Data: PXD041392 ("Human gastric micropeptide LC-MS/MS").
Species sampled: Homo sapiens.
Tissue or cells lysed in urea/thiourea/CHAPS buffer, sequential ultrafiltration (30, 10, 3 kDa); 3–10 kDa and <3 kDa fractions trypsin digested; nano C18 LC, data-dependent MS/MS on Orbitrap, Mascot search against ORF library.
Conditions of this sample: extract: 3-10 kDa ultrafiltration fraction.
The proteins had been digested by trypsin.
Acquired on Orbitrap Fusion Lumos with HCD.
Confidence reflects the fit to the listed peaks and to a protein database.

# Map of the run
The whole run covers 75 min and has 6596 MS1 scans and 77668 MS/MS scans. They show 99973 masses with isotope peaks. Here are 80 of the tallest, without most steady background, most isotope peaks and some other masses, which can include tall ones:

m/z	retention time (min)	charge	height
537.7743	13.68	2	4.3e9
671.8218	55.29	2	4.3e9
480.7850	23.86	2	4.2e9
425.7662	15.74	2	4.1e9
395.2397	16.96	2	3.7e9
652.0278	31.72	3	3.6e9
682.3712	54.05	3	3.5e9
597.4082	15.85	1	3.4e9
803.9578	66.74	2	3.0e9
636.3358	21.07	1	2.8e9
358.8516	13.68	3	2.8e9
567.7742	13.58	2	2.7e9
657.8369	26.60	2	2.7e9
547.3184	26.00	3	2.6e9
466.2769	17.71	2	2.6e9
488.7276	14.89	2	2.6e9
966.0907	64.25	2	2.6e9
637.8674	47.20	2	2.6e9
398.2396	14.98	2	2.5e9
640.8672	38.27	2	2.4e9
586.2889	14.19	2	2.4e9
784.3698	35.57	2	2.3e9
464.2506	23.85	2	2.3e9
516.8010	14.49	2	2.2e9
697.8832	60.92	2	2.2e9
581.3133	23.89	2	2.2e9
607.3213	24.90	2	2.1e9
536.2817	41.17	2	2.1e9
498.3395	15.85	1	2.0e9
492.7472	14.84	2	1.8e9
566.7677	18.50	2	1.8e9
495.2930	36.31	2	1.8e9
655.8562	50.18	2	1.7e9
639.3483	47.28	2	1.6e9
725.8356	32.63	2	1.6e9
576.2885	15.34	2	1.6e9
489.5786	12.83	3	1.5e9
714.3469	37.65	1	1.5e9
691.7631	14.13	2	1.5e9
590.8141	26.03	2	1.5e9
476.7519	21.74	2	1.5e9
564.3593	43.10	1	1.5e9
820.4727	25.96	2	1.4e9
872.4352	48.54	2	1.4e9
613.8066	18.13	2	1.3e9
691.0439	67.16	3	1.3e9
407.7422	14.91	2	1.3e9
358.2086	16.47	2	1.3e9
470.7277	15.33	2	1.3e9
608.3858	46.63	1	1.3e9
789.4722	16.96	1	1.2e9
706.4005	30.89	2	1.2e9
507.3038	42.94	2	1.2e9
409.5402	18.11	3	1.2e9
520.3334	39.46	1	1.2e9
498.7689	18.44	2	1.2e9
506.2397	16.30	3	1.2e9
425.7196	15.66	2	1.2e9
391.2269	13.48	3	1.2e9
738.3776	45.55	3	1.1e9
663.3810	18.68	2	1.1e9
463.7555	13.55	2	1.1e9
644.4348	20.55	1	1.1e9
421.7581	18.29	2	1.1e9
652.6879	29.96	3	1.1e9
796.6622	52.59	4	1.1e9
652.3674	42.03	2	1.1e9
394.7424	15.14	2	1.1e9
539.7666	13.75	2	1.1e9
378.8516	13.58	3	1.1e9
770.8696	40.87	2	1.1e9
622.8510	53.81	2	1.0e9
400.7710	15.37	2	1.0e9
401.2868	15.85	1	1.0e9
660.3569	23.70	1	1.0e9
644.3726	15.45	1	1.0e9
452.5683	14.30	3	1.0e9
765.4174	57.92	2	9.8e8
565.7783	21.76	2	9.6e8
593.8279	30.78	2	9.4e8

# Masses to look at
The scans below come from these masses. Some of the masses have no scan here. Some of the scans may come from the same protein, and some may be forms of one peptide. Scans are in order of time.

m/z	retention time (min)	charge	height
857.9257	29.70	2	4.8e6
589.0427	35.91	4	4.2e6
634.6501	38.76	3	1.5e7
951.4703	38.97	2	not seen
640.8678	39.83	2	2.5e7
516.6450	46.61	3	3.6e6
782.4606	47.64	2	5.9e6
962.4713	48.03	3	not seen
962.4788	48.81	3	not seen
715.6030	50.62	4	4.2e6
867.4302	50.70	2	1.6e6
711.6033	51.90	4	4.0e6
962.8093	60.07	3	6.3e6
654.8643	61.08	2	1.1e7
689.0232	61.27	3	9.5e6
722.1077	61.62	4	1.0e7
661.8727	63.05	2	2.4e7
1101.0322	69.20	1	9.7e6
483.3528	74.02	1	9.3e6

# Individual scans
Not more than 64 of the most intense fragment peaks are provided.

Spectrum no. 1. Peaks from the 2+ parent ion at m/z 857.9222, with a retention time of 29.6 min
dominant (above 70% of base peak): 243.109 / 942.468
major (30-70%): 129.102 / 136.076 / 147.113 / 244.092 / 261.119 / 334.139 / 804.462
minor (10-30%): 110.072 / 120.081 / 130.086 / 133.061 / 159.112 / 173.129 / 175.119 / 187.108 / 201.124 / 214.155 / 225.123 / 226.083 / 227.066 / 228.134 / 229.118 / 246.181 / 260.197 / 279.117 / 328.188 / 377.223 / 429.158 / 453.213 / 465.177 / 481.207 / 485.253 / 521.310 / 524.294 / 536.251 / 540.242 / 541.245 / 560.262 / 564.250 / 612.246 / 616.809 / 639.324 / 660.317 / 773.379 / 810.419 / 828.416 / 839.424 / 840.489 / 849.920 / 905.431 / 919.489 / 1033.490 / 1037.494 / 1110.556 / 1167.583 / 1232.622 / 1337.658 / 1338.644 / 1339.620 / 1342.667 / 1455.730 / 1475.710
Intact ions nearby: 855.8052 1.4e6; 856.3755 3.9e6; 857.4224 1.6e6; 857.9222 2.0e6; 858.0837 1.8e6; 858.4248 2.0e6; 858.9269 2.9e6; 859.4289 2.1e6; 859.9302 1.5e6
Call: LDVYLSHNPAGTSVQN (confident, 99%)
Source protein: Gastric triacylglycerol lipase (LIPF, P07098) (or a close relative)
Ions assigned: {"133.061": "y1 +N", "261.119": "y2 +Q", "773.379": "y8", "229.118": "b2 +LD", "328.188": "b3 +V", "942.468": "b8", "1110.556": "b10 +PA", "1167.583": "b11 +G", "243.109": "y2-H2O", "244.092": "y2-NH3", "810.419": "b7-H2O", "1337.658": "b13-H2O", "1338.644": "b13-NH3", "201.124": "a2", "110.072": "immonium H", "136.076": "immonium Y"}

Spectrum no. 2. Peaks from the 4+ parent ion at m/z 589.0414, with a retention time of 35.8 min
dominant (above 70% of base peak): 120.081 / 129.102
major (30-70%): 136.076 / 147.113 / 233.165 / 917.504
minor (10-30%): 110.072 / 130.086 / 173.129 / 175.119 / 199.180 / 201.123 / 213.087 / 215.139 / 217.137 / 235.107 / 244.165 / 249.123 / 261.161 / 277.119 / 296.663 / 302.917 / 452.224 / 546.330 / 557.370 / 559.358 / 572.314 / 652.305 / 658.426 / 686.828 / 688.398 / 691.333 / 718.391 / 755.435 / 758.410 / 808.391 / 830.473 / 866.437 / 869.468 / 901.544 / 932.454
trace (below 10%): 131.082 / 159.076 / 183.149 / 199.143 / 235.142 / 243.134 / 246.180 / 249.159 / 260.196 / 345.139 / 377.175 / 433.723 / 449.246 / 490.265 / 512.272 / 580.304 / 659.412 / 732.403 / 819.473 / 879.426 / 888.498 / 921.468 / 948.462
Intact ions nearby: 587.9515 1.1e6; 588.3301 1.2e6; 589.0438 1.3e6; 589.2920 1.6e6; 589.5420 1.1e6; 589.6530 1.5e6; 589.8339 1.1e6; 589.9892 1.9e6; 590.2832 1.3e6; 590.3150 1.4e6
Call: LSHNPAGTSVQNMFHWTQAVK (probable, 90%)
Source protein: Gastric triacylglycerol lipase (LIPF, P07098)
Ions assigned: {"147.113": "y1 +K", "246.180": "y2 +V", "546.330": "y5 +TQA", "732.403": "y6 +W", "869.468": "y7 +H", "201.123": "b2 +LS", "452.224": "b4 +HN", "129.102": "y1-H2O", "130.086": "y1-NH3", "686.828": "y11-NH3^2", "173.129": "a2", "110.072": "immonium H", "120.081": "immonium F"}

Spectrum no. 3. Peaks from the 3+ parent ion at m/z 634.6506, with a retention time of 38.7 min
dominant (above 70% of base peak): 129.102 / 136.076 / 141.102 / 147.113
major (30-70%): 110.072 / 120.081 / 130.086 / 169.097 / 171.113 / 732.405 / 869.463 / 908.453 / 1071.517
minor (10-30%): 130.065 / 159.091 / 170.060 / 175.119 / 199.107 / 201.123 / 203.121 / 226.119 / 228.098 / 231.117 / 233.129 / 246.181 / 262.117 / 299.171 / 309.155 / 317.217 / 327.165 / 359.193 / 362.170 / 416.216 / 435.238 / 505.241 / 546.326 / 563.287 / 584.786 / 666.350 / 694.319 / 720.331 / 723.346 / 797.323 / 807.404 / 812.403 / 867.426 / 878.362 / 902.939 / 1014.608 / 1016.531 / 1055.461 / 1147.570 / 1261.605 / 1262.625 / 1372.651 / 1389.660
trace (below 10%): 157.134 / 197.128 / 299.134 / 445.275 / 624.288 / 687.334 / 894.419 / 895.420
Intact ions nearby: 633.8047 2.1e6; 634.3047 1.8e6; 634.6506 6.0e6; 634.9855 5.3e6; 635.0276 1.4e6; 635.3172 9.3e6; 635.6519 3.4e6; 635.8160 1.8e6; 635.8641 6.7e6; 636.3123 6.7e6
Compared with scan 2, the neutral mass is about 451.21 Da lighter. The peaks in common include scan 2's y1, y2, y5, y6 and y7.
Call: PAGTSVQNMFHWTQAVK (confident, 99%)
Source protein: Gastric triacylglycerol lipase (LIPF, P07098)
Ions assigned: {"147.113": "y1 +K", "246.181": "y2 +V", "317.217": "y3 +A", "445.275": "y4 +Q", "546.326": "y5 +T", "732.405": "y6 +W", "869.463": "y7 +H", "435.238": "y7^2", "1016.531": "y8 +F", "1147.570": "y9 +M", "1261.605": "y10 +N", "1389.660": "y11 +Q", "867.426": "y15^2", "902.939": "y16^2 +A", "169.097": "b2 +PA", "226.119": "b3 +G", "327.165": "b4 +T", "129.102": "y1-H2O", "130.086": "y1-NH3", "1372.651": "y11-NH3", "894.419": "y16-NH3^2", "309.155": "b4-H2O", "720.331": "b13-H2O^2", "141.102": "a2", "299.171": "a4", "171.113": "internal AV", "416.216": "internal TSVQ", "110.072": "immonium H", "120.081": "immonium F", "159.091": "immonium W"}

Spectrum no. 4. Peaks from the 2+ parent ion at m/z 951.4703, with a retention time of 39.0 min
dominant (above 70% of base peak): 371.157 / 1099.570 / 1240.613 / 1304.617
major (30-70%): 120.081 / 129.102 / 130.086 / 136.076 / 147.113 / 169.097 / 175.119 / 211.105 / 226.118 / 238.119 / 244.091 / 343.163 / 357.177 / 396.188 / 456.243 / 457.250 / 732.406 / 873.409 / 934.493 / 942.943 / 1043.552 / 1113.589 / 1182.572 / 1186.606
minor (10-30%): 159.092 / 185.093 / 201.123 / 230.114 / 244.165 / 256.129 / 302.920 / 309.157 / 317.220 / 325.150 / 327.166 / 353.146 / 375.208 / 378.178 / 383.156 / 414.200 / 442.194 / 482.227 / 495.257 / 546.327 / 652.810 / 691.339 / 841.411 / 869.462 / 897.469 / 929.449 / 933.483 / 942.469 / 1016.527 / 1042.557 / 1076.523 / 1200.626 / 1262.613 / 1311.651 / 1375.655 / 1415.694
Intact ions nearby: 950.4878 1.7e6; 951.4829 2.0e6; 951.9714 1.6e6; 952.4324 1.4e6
The same neutral mass as scan 3, in a different charge state and at about the same time. Shared peaks include scan 3's b3, b4, y1, y3, y5, y6, y7 and y8.
Call: PAGTSVQNMFHWTQAVK (confident, 99%)
Source protein: Gastric triacylglycerol lipase (LIPF, P07098)
Ions assigned: {"147.113": "y1 +K", "317.220": "y3 +AV", "546.327": "y5 +TQ", "732.406": "y6 +W", "869.462": "y7 +H", "1016.527": "y8 +F", "169.097": "b2 +PA", "226.118": "b3 +G", "327.166": "b4 +T", "414.200": "b5 +S", "129.102": "y1-H2O", "130.086": "y1-NH3", "309.157": "b4-H2O", "396.188": "b5-H2O", "495.257": "b6-H2O", "942.469": "precursor-H2O^2", "230.114": "internal AGT", "120.081": "immonium F", "159.092": "immonium W"}

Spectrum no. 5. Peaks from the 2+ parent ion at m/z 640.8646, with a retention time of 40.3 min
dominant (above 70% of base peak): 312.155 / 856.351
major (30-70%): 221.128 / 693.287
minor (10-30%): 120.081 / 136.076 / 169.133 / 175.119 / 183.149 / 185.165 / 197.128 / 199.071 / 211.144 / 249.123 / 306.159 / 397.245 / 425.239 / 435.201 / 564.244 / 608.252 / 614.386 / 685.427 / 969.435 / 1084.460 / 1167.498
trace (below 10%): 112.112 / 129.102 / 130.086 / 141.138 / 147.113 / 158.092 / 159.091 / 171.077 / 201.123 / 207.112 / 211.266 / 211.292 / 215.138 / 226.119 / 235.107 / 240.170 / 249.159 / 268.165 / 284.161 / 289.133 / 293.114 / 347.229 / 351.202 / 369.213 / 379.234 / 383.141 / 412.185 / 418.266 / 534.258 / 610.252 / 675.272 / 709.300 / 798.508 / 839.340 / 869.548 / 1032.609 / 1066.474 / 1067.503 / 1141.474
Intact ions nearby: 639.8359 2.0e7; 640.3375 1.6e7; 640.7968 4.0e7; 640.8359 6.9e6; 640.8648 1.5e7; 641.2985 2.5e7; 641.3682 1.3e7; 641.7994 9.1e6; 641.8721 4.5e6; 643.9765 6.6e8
Call: TFYALAPVATVK (confident, 99%)
Source protein: Gastric triacylglycerol lipase (LIPF, P07098)
Ions assigned: {"147.113": "y1 +K", "347.229": "y3 +TV", "418.266": "y4 +A", "614.386": "y6 +PV", "685.427": "y7 +A", "798.508": "y8 +L", "869.548": "y9 +A", "1032.609": "y10 +Y", "249.123": "b2 +TF", "412.185": "b3 +Y", "129.102": "y1-H2O", "130.086": "y1-NH3", "221.128": "a2", "268.165": "internal APV", "369.213": "internal PVAT", "120.081": "immonium F", "136.076": "immonium Y"}

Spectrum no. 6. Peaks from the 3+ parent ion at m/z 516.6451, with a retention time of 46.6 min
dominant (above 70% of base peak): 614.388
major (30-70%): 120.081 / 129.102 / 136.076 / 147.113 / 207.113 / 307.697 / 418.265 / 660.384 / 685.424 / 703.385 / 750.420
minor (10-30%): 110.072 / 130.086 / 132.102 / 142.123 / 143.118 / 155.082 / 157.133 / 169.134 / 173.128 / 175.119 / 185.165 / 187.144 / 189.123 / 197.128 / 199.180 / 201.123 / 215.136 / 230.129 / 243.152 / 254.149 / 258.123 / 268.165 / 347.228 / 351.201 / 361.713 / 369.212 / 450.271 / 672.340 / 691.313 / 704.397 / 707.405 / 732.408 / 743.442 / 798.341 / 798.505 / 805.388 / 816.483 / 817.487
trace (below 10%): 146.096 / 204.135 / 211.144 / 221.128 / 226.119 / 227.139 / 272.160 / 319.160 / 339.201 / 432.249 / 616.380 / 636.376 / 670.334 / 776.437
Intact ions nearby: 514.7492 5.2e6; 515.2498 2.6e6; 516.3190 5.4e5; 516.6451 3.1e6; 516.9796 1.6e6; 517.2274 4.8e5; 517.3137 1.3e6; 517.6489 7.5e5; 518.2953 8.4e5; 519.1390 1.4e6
Call: (+26.02)-IKTFYALAPVATVK (unlikely, 35%)
Source protein: Gastric triacylglycerol lipase (LIPF, P07098), if the peptide is right
Ions assigned: {"147.113": "y1 +K", "347.228": "y3 +TV", "418.265": "y4 +A", "614.388": "y6 +PV", "307.697": "y6^2", "685.424": "y7 +A", "798.505": "y8 +L", "750.420": "b6", "432.249": "b7^2 +L", "129.102": "y1-H2O", "130.086": "y1-NH3", "201.123": "y4-NH3^2", "732.408": "b6-H2O", "254.149": "internal VAT-H2O", "268.165": "internal APV", "272.160": "internal VAT", "339.201": "internal APVA", "369.212": "internal PVAT", "120.081": "immonium F", "136.076": "immonium Y"}

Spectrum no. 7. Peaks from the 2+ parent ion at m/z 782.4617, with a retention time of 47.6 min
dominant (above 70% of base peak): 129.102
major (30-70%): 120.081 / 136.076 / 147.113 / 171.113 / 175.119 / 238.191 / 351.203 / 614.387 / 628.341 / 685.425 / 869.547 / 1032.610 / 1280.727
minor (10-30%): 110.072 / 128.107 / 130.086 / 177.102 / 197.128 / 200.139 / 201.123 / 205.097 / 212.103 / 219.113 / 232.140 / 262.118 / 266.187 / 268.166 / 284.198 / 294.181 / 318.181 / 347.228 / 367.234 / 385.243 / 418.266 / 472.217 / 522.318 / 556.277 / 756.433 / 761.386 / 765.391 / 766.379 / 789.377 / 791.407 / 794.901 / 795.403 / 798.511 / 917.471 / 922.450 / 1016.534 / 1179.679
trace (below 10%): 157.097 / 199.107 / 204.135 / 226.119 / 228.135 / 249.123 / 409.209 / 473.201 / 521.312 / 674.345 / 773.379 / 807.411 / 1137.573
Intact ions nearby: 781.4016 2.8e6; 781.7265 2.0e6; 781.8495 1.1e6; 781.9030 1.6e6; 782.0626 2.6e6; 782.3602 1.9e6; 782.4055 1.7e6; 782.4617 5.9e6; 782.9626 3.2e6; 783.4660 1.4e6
Relative to scan 5, this peptide measures about 283.19 Da heavier. Shared peaks include scan 5's y1, y3, y4, y6, y7, y8, y9 and y10.
Call: (+42.01)-IKTFYALAPVATVK (likely, 80%); else IK(+42.01)TFYALAPVATVK (unlikely, 10%)
Source protein: Gastric triacylglycerol lipase (LIPF, P07098)
Ions assigned for the leading candidate: {"147.113": "y1 +K", "347.228": "y3 +TV", "418.266": "y4 +A", "614.387": "y6 +PV", "685.425": "y7 +A", "798.511": "y8 +L", "869.547": "y9 +A", "1032.610": "y10 +Y", "1179.679": "y11 +F", "1280.727": "y12 +T", "284.198": "b2 +(+42.01)-IK", "385.243": "b3 +T", "129.102": "y1-H2O", "130.086": "y1-NH3", "266.187": "b2-H2O", "367.234": "b3-H2O", "128.107": "a1", "268.166": "internal APV", "120.081": "immonium F", "136.076": "immonium Y"}

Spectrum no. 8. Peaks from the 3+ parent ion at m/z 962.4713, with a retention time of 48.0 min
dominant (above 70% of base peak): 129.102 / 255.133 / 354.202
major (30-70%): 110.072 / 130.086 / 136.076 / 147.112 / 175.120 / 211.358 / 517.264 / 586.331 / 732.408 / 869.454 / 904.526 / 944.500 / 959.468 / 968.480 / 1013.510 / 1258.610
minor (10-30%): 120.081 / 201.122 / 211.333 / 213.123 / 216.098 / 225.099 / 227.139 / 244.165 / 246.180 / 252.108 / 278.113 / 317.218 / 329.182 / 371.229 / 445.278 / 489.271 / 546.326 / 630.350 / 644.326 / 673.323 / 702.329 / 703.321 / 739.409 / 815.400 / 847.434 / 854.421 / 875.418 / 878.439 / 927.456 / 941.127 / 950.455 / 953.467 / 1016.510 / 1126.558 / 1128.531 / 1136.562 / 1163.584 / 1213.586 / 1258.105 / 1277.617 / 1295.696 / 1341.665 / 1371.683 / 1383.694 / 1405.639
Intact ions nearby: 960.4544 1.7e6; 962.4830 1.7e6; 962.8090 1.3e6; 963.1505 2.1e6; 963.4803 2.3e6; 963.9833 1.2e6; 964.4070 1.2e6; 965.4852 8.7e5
Against scan 2, this peptide measures about 532.26 Da heavier. Recurring here: scan 2's y1, y2, y5, y6 and y7.
Call: (+26.02)-LDVYLSHNPAGTSVQNM(+15.99)FHWTQAVK (probable, 90%)
Source protein: Gastric triacylglycerol lipase (LIPF, P07098)
Ions assigned: {"147.112": "y1 +K", "246.180": "y2 +V", "317.218": "y3 +A", "445.278": "y4 +Q", "546.326": "y5 +T", "732.408": "y6 +W", "869.454": "y7 +H", "1277.617": "y10 +NM(+15.99)F", "875.418": "y15^2", "959.468": "y17^2 +PA", "1128.531": "y20^2 +SHN", "255.133": "b2 +(+26.02)-LD", "354.202": "b3 +V", "517.264": "b4 +Y", "630.350": "b5 +L", "968.480": "b8 +SHN", "1136.562": "b10 +PA", "129.102": "y1-H2O", "130.086": "y1-NH3", "1341.665": "y11-CH4SO", "1258.105": "y22-NH3^2", "227.139": "a2", "489.271": "a4", "201.122": "internal LS", "225.099": "internal SH", "252.108": "internal HN", "110.072": "immonium H", "120.081": "immonium F", "136.076": "immonium Y", "1258.610": "y22-NH3^2+i"}

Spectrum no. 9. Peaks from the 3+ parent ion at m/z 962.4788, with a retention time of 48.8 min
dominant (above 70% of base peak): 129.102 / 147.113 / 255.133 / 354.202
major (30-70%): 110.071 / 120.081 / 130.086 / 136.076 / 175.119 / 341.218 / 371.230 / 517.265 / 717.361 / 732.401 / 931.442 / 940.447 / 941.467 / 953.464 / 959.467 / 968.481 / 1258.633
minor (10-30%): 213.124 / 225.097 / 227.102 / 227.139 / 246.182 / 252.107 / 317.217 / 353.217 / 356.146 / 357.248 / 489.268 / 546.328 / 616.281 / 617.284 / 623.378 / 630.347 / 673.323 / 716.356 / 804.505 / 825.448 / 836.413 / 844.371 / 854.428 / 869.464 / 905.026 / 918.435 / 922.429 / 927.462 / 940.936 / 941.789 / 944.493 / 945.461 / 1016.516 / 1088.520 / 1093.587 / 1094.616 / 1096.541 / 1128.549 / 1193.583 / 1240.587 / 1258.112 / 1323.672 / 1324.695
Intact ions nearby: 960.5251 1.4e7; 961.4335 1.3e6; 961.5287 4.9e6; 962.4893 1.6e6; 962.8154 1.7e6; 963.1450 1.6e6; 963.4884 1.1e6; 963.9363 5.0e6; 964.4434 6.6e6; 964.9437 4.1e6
The same precursor as scan 8. Shared peaks include that scan's y1, y2, y3, y5, y6, y7, y17^2 and y20^2.
Call: (+26.02)-LDVYLSHNPAGTSVQNM(+15.99)FHWTQAVK (probable, 90%)
Source protein: Gastric triacylglycerol lipase (LIPF, P07098)
Ions assigned: {"147.113": "y1 +K", "246.182": "y2 +V", "317.217": "y3 +A", "546.328": "y5 +TQ", "732.401": "y6 +W", "869.464": "y7 +H", "1016.516": "y8 +F", "959.467": "y17^2", "1128.549": "y20^2 +SHN", "255.133": "b2 +(+26.02)-LD", "354.202": "b3 +V", "517.265": "b4 +Y", "630.347": "b5 +L", "854.428": "b7 +SH", "968.481": "b8 +N", "1193.583": "b11 +PAG", "129.102": "y1-H2O", "130.086": "y1-NH3", "927.462": "y17-CH4SO^2", "1258.112": "y22-NH3^2", "836.413": "b7-H2O", "227.139": "a2", "489.268": "a4", "225.097": "internal SH", "252.107": "internal HN", "110.071": "immonium H", "120.081": "immonium F", "136.076": "immonium Y"}

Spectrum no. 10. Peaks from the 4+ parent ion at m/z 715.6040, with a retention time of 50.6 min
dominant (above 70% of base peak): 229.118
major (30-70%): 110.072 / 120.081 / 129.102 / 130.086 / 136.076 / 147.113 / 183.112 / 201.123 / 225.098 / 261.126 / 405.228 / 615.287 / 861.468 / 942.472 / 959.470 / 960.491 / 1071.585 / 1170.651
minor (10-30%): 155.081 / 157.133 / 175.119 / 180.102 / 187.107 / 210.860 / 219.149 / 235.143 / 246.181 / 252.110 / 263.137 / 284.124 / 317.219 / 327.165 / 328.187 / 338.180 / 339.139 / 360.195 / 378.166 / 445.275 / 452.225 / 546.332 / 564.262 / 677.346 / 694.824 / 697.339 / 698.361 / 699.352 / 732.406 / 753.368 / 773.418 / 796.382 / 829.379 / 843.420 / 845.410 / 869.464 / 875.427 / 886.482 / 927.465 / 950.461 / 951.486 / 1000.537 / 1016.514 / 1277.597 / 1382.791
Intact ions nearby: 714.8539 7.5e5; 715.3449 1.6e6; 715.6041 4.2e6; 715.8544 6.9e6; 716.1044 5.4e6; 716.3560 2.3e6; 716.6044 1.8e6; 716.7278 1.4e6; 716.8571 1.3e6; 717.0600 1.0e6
Compared with scan 8, the neutral mass is about 26.01 Da lighter. Shared peaks include scan 8's y3, y4, y5, y6, y7, y10, y15^2 and y17^2. Shifted by that mass: scan 8's b8 to 942.472.
Call: LDVYLSHNPAGTSVQNM(+15.99)FHWTQAVK (confident, 99%)
Source protein: Gastric triacylglycerol lipase (LIPF, P07098)
Ions assigned: {"147.113": "y1 +K", "246.181": "y2 +V", "317.219": "y3 +A", "445.275": "y4 +Q", "546.332": "y5 +T", "732.406": "y6 +W", "869.464": "y7 +H", "1016.514": "y8 +F", "1277.597": "y10 +NM(+15.99)", "796.382": "y13^2 +SVQ", "875.427": "y15^2 +GT", "959.470": "y17^2 +PA", "229.118": "b2 +LD", "328.187": "b3 +V", "942.472": "b8", "129.102": "y1-H2O", "130.086": "y1-NH3", "694.824": "y11-NH3^2", "843.420": "y15-CH4SO^2", "927.465": "y17-CH4SO^2", "950.461": "y17-H2O^2", "201.123": "a2", "187.107": "internal SV", "225.098": "internal SH", "235.143": "internal VY-CO", "252.110": "internal HN", "263.137": "internal VY", "327.165": "internal PAGT", "338.180": "internal LSH", "339.139": "internal SHN", "378.166": "internal DVY", "452.225": "internal LSHN", "110.072": "immonium H", "120.081": "immonium F", "136.076": "immonium Y"}

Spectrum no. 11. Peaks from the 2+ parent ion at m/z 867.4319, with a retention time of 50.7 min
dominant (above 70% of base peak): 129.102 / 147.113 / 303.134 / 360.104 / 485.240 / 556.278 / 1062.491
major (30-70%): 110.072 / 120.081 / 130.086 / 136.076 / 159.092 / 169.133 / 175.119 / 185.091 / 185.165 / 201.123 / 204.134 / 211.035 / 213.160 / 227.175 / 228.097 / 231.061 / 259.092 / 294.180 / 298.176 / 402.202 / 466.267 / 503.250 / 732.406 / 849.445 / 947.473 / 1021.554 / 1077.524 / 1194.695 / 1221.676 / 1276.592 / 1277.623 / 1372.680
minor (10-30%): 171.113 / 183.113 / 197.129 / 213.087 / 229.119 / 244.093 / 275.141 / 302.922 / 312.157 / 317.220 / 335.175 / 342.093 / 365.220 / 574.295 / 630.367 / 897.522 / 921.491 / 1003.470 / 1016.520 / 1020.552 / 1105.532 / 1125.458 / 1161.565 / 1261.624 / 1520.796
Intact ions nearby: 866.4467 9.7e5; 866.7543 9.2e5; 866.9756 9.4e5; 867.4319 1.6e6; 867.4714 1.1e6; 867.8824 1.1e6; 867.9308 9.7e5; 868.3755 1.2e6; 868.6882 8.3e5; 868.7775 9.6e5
Relative to scan 4, the neutral mass is about 168.08 Da lighter. Recurring here: that scan's y1, y3, y6 and y8.
Call: GTSVQNMFHWTQAVK (likely, 70%)
Source protein: Gastric triacylglycerol lipase (LIPF, P07098), if the peptide is right
Ions assigned: {"147.113": "y1 +K", "317.220": "y3 +AV", "732.406": "y6 +WTQ", "1016.520": "y8 +FH", "574.295": "y9^2 +M", "1261.624": "y10 +N", "129.102": "y1-H2O", "130.086": "y1-NH3", "228.097": "b3-H2O", "110.072": "immonium H", "120.081": "immonium F", "159.092": "immonium W"}

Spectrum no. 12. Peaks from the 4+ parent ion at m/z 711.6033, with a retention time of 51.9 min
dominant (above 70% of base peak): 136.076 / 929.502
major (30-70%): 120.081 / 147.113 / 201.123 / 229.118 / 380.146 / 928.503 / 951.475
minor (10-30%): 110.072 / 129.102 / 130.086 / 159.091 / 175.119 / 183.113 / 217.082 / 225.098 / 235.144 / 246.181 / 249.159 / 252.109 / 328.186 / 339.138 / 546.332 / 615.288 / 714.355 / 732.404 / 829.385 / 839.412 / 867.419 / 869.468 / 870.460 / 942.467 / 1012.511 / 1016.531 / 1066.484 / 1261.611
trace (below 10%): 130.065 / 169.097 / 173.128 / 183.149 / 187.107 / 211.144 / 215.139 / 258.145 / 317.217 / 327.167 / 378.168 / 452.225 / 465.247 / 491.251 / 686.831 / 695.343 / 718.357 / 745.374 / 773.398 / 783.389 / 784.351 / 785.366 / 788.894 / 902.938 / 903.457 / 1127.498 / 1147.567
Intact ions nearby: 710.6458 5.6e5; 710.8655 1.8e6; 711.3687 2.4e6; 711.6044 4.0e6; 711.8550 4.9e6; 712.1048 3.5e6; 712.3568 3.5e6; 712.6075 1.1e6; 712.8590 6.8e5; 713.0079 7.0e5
Against scan 10, this peptide measures about 16.00 Da lighter. Shared peaks include that scan's b8, y1, y2, y3, y5, y6, y7 and y8. Moved by the same mass, divided by the ion's charge: that scan's y10 to 1261.611, y15^2 to 867.419, y17^2 to 951.475.
Call: LDVYLSHNPAGTSVQNMFHWTQAVK (confident, 99%)
Source protein: Gastric triacylglycerol lipase (LIPF, P07098)
Ions assigned: {"147.113": "y1 +K", "246.181": "y2 +V", "317.217": "y3 +A", "546.332": "y5 +TQ", "732.404": "y6 +W", "869.468": "y7 +H", "1016.531": "y8 +F", "1147.567": "y9 +M", "1261.611": "y10 +N", "695.343": "y11^2 +Q", "867.419": "y15^2", "902.938": "y16^2 +A", "951.475": "y17^2 +P", "718.357": "y19^3 +HN", "839.412": "y22^3 +YLS", "229.118": "b2 +LD", "328.186": "b3 +V", "491.251": "b4 +Y", "942.467": "b8", "129.102": "y1-H2O", "130.086": "y1-NH3", "686.831": "y11-NH3^2", "783.389": "b15-NH3^2", "201.123": "a2", "169.097": "internal PA", "187.107": "internal SV", "225.098": "internal SH", "252.109": "internal HN", "327.167": "internal PAGT", "339.138": "internal SHN", "378.168": "internal DVY", "452.225": "internal LSHN", "110.072": "immonium H", "120.081": "immonium F", "136.076": "immonium Y", "159.091": "immonium W"}

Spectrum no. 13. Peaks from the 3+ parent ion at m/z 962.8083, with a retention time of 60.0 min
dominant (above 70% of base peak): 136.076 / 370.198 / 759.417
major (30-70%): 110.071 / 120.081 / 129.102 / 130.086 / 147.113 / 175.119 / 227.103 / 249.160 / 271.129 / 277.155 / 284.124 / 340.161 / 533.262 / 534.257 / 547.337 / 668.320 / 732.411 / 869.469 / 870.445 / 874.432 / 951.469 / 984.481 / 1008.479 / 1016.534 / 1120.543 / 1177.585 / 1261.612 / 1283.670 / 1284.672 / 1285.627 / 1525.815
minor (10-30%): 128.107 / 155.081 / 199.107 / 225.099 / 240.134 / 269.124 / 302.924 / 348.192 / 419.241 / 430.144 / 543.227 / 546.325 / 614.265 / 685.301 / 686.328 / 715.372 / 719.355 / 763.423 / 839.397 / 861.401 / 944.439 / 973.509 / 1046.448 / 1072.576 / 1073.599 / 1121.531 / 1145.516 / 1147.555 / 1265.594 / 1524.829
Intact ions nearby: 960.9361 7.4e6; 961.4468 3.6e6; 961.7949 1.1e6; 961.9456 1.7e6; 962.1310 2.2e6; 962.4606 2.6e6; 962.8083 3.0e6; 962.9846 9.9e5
Call: (+43.01)-LDVYLSHNPAGTSVQNMFHWTQAVK (possible, 40%)
Source protein: Gastric triacylglycerol lipase (LIPF, P07098), if the peptide is right
Ions assigned: {"147.113": "y1 +K", "546.325": "y5", "732.411": "y6 +W", "869.469": "y7 +H", "1016.534": "y8 +F", "1147.555": "y9 +M", "1261.612": "y10 +N", "951.469": "y17^2", "1008.479": "y18^2 +N", "1120.543": "y20^2 +SH", "534.257": "b4", "130.086": "y1-NH3", "715.372": "y6-NH3", "686.328": "y11-H2O^2", "533.262": "b9-NH3^2", "861.401": "b16-H2O^2", "129.102": "a1", "340.161": "internal NPAG", "110.071": "immonium H", "120.081": "immonium F", "136.076": "immonium Y"}

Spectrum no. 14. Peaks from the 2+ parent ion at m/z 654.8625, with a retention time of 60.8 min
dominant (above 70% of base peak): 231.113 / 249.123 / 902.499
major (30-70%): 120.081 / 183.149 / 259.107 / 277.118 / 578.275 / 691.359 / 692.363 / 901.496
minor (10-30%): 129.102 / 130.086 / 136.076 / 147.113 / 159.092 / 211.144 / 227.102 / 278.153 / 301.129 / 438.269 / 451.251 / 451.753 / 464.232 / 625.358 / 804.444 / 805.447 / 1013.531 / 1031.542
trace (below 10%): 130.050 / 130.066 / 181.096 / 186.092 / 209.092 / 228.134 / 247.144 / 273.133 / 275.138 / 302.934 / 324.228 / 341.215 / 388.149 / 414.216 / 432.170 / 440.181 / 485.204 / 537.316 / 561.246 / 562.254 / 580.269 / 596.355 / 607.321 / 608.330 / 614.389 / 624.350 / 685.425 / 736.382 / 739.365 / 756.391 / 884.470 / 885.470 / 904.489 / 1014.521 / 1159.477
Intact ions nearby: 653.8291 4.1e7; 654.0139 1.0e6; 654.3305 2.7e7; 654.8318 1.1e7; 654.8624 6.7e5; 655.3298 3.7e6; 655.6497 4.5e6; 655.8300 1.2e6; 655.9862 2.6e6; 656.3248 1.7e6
Relative to scan 5, this peptide measures about 28.00 Da heavier. The peaks in common include scan 5's y1, y6 and y7. Shifted by that mass: scan 5's b2 to 277.118, b3 to 440.181.
Call: (+27.99)-TFYALAPVATVK (likely, 65%)
Source protein: Gastric triacylglycerol lipase (LIPF, P07098), if the peptide is right
Ions assigned: {"147.113": "y1 +K", "614.389": "y6", "685.425": "y7 +A", "130.050": "b1 +(+27.99)-T", "277.118": "b2 +F", "440.181": "b3 +Y", "129.102": "y1-H2O", "130.086": "y1-NH3", "259.107": "b2-H2O", "249.123": "a2", "120.081": "immonium F", "136.076": "immonium Y"}

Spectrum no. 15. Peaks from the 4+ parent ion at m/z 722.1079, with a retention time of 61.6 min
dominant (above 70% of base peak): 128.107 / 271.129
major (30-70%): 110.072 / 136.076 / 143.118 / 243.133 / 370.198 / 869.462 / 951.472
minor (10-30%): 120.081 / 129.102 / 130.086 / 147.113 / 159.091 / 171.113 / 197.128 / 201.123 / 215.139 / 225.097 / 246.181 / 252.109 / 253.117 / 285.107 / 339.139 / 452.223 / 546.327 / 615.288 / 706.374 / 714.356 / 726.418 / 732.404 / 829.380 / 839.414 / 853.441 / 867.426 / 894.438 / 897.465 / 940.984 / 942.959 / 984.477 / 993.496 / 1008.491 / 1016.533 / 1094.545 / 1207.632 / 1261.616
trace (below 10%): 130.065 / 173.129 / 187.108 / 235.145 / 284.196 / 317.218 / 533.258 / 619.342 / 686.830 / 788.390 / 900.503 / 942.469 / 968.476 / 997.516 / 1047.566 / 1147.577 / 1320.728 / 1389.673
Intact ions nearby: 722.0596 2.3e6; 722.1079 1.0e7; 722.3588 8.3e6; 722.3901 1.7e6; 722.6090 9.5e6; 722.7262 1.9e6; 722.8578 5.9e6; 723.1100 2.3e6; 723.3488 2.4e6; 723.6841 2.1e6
Compared with scan 12, this peptide measures about 42.02 Da heavier. The peaks in common include scan 12's y6, y7, y8, y9, y10, y15^2, y17^2 and y22^3. Shifted by that mass: that scan's b2 to 271.129, b3 to 370.198, b4 to 533.258, b8 to 984.477.
Call: (+42.01)-LDVYLSHNPAGTSVQNMFHWTQAVK (probable, 85%)
Source protein: Gastric triacylglycerol lipase (LIPF, P07098)
Ions assigned: {"147.113": "y1 +K", "246.181": "y2 +V", "317.218": "y3 +A", "546.327": "y5 +TQ", "732.404": "y6 +W", "869.462": "y7 +H", "1016.533": "y8 +F", "1147.577": "y9 +M", "1261.616": "y10 +N", "1389.673": "y11 +Q", "788.390": "y13^2 +SV", "867.426": "y15^2 +GT", "951.472": "y17^2 +PA", "1008.491": "y18^2 +N", "839.414": "y22^3", "271.129": "b2 +(+42.01)-LD", "370.198": "b3 +V", "533.258": "b4 +Y", "984.477": "b8", "129.102": "y1-H2O", "130.086": "y1-NH3", "686.830": "y11-NH3^2", "894.438": "y16-NH3^2", "942.469": "y17-H2O^2", "942.959": "y17-NH3^2", "253.117": "b2-H2O", "128.107": "a1", "243.133": "a2", "143.118": "internal AV-CO", "171.113": "internal AV", "173.129": "internal LS-CO", "187.108": "internal SV", "201.123": "internal LS", "225.097": "internal SH", "252.109": "internal HN", "339.139": "internal SHN", "452.223": "internal LSHN", "110.072": "immonium H", "120.081": "immonium F", "136.076": "immonium Y", "159.091": "immonium W"}

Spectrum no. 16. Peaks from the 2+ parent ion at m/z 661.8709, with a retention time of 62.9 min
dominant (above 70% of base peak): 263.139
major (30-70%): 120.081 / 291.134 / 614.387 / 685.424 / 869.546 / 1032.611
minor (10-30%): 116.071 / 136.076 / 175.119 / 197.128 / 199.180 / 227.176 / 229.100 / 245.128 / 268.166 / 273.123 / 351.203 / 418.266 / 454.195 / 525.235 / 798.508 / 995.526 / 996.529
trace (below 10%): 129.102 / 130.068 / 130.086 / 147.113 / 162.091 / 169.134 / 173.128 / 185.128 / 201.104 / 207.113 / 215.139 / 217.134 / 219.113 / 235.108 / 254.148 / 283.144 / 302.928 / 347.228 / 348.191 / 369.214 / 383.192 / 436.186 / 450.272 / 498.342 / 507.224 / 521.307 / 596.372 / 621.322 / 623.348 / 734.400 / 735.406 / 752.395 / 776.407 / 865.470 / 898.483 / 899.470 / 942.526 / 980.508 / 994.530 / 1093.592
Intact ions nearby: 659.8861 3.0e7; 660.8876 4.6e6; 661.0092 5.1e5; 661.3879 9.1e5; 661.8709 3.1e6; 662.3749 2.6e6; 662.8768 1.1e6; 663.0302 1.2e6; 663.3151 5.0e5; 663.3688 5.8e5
Against scan 5, this peptide measures about 42.01 Da heavier. The peaks in common include that scan's y1, y3, y4, y6, y7, y8, y9 and y10. Moved by the same mass: that scan's b2 to 291.134, b3 to 454.195.
Call: (+42.01)-TFYALAPVATVK (likely, 75%)
Source protein: Gastric triacylglycerol lipase (LIPF, P07098), if the peptide is right
Ions assigned: {"147.113": "y1 +K", "347.228": "y3 +TV", "418.266": "y4 +A", "614.387": "y6 +PV", "685.424": "y7 +A", "798.508": "y8 +L", "869.546": "y9 +A", "1032.611": "y10 +Y", "291.134": "b2 +(+42.01)-TF", "454.195": "b3 +Y", "525.235": "b4 +A", "129.102": "y1-H2O", "130.086": "y1-NH3", "596.372": "y6-H2O", "273.123": "b2-H2O", "436.186": "b3-H2O", "507.224": "b4-H2O", "116.071": "a1", "263.139": "a2", "169.134": "internal PV-CO", "185.128": "internal AL", "197.128": "internal PV", "207.113": "internal YA-CO", "235.108": "internal YA", "268.166": "internal APV", "348.191": "internal YAL", "369.214": "internal PVAT", "120.081": "immonium F", "136.076": "immonium Y"}

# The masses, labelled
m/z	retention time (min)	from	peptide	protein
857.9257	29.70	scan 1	LDVYLSHNPAGTSVQN	LIPF (or a close relative)
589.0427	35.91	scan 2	LSHNPAGTSVQNMFHWTQAVK	LIPF
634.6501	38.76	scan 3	PAGTSVQNMFHWTQAVK	LIPF
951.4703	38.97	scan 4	PAGTSVQNMFHWTQAVK	LIPF
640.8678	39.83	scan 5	TFYALAPVATVK	LIPF
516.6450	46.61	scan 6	(+26.02)-IKTFYALAPVATVK (only a guess)	LIPF, if the peptide is right
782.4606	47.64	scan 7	(+42.01)-IKTFYALAPVATVK (site uncertain)	LIPF
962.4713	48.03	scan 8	(+26.02)-LDVYLSHNPAGTSVQNM(+15.99)FHWTQAVK	LIPF
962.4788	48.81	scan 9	(+26.02)-LDVYLSHNPAGTSVQNM(+15.99)FHWTQAVK	LIPF
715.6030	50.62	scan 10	LDVYLSHNPAGTSVQNM(+15.99)FHWTQAVK	LIPF
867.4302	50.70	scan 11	GTSVQNMFHWTQAVK (uncertain)	LIPF, if the peptide is right
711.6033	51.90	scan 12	LDVYLSHNPAGTSVQNMFHWTQAVK	LIPF
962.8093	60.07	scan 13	(+43.01)-LDVYLSHNPAGTSVQNMFHWTQAVK (only a guess)	LIPF, if the peptide is right
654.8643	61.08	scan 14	(+27.99)-TFYALAPVATVK (uncertain)	LIPF, if the peptide is right
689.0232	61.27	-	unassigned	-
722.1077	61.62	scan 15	(+42.01)-LDVYLSHNPAGTSVQNMFHWTQAVK	LIPF
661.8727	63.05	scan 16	(+42.01)-TFYALAPVATVK (uncertain)	LIPF, if the peptide is right
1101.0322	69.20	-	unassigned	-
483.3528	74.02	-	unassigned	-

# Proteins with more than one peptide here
- Scans 1, 2, 3, 4, 5, 7, 8, 9, 10, 12 and 15: 6 peptides of Gastric triacylglycerol lipase (LIPF, P07098). These scans cover residues 192-205 and 275-299 of its 398 residues. 1 of the peptides could also come from a close relative. Scans 6, 11, 13, 14 and 16 may belong here too.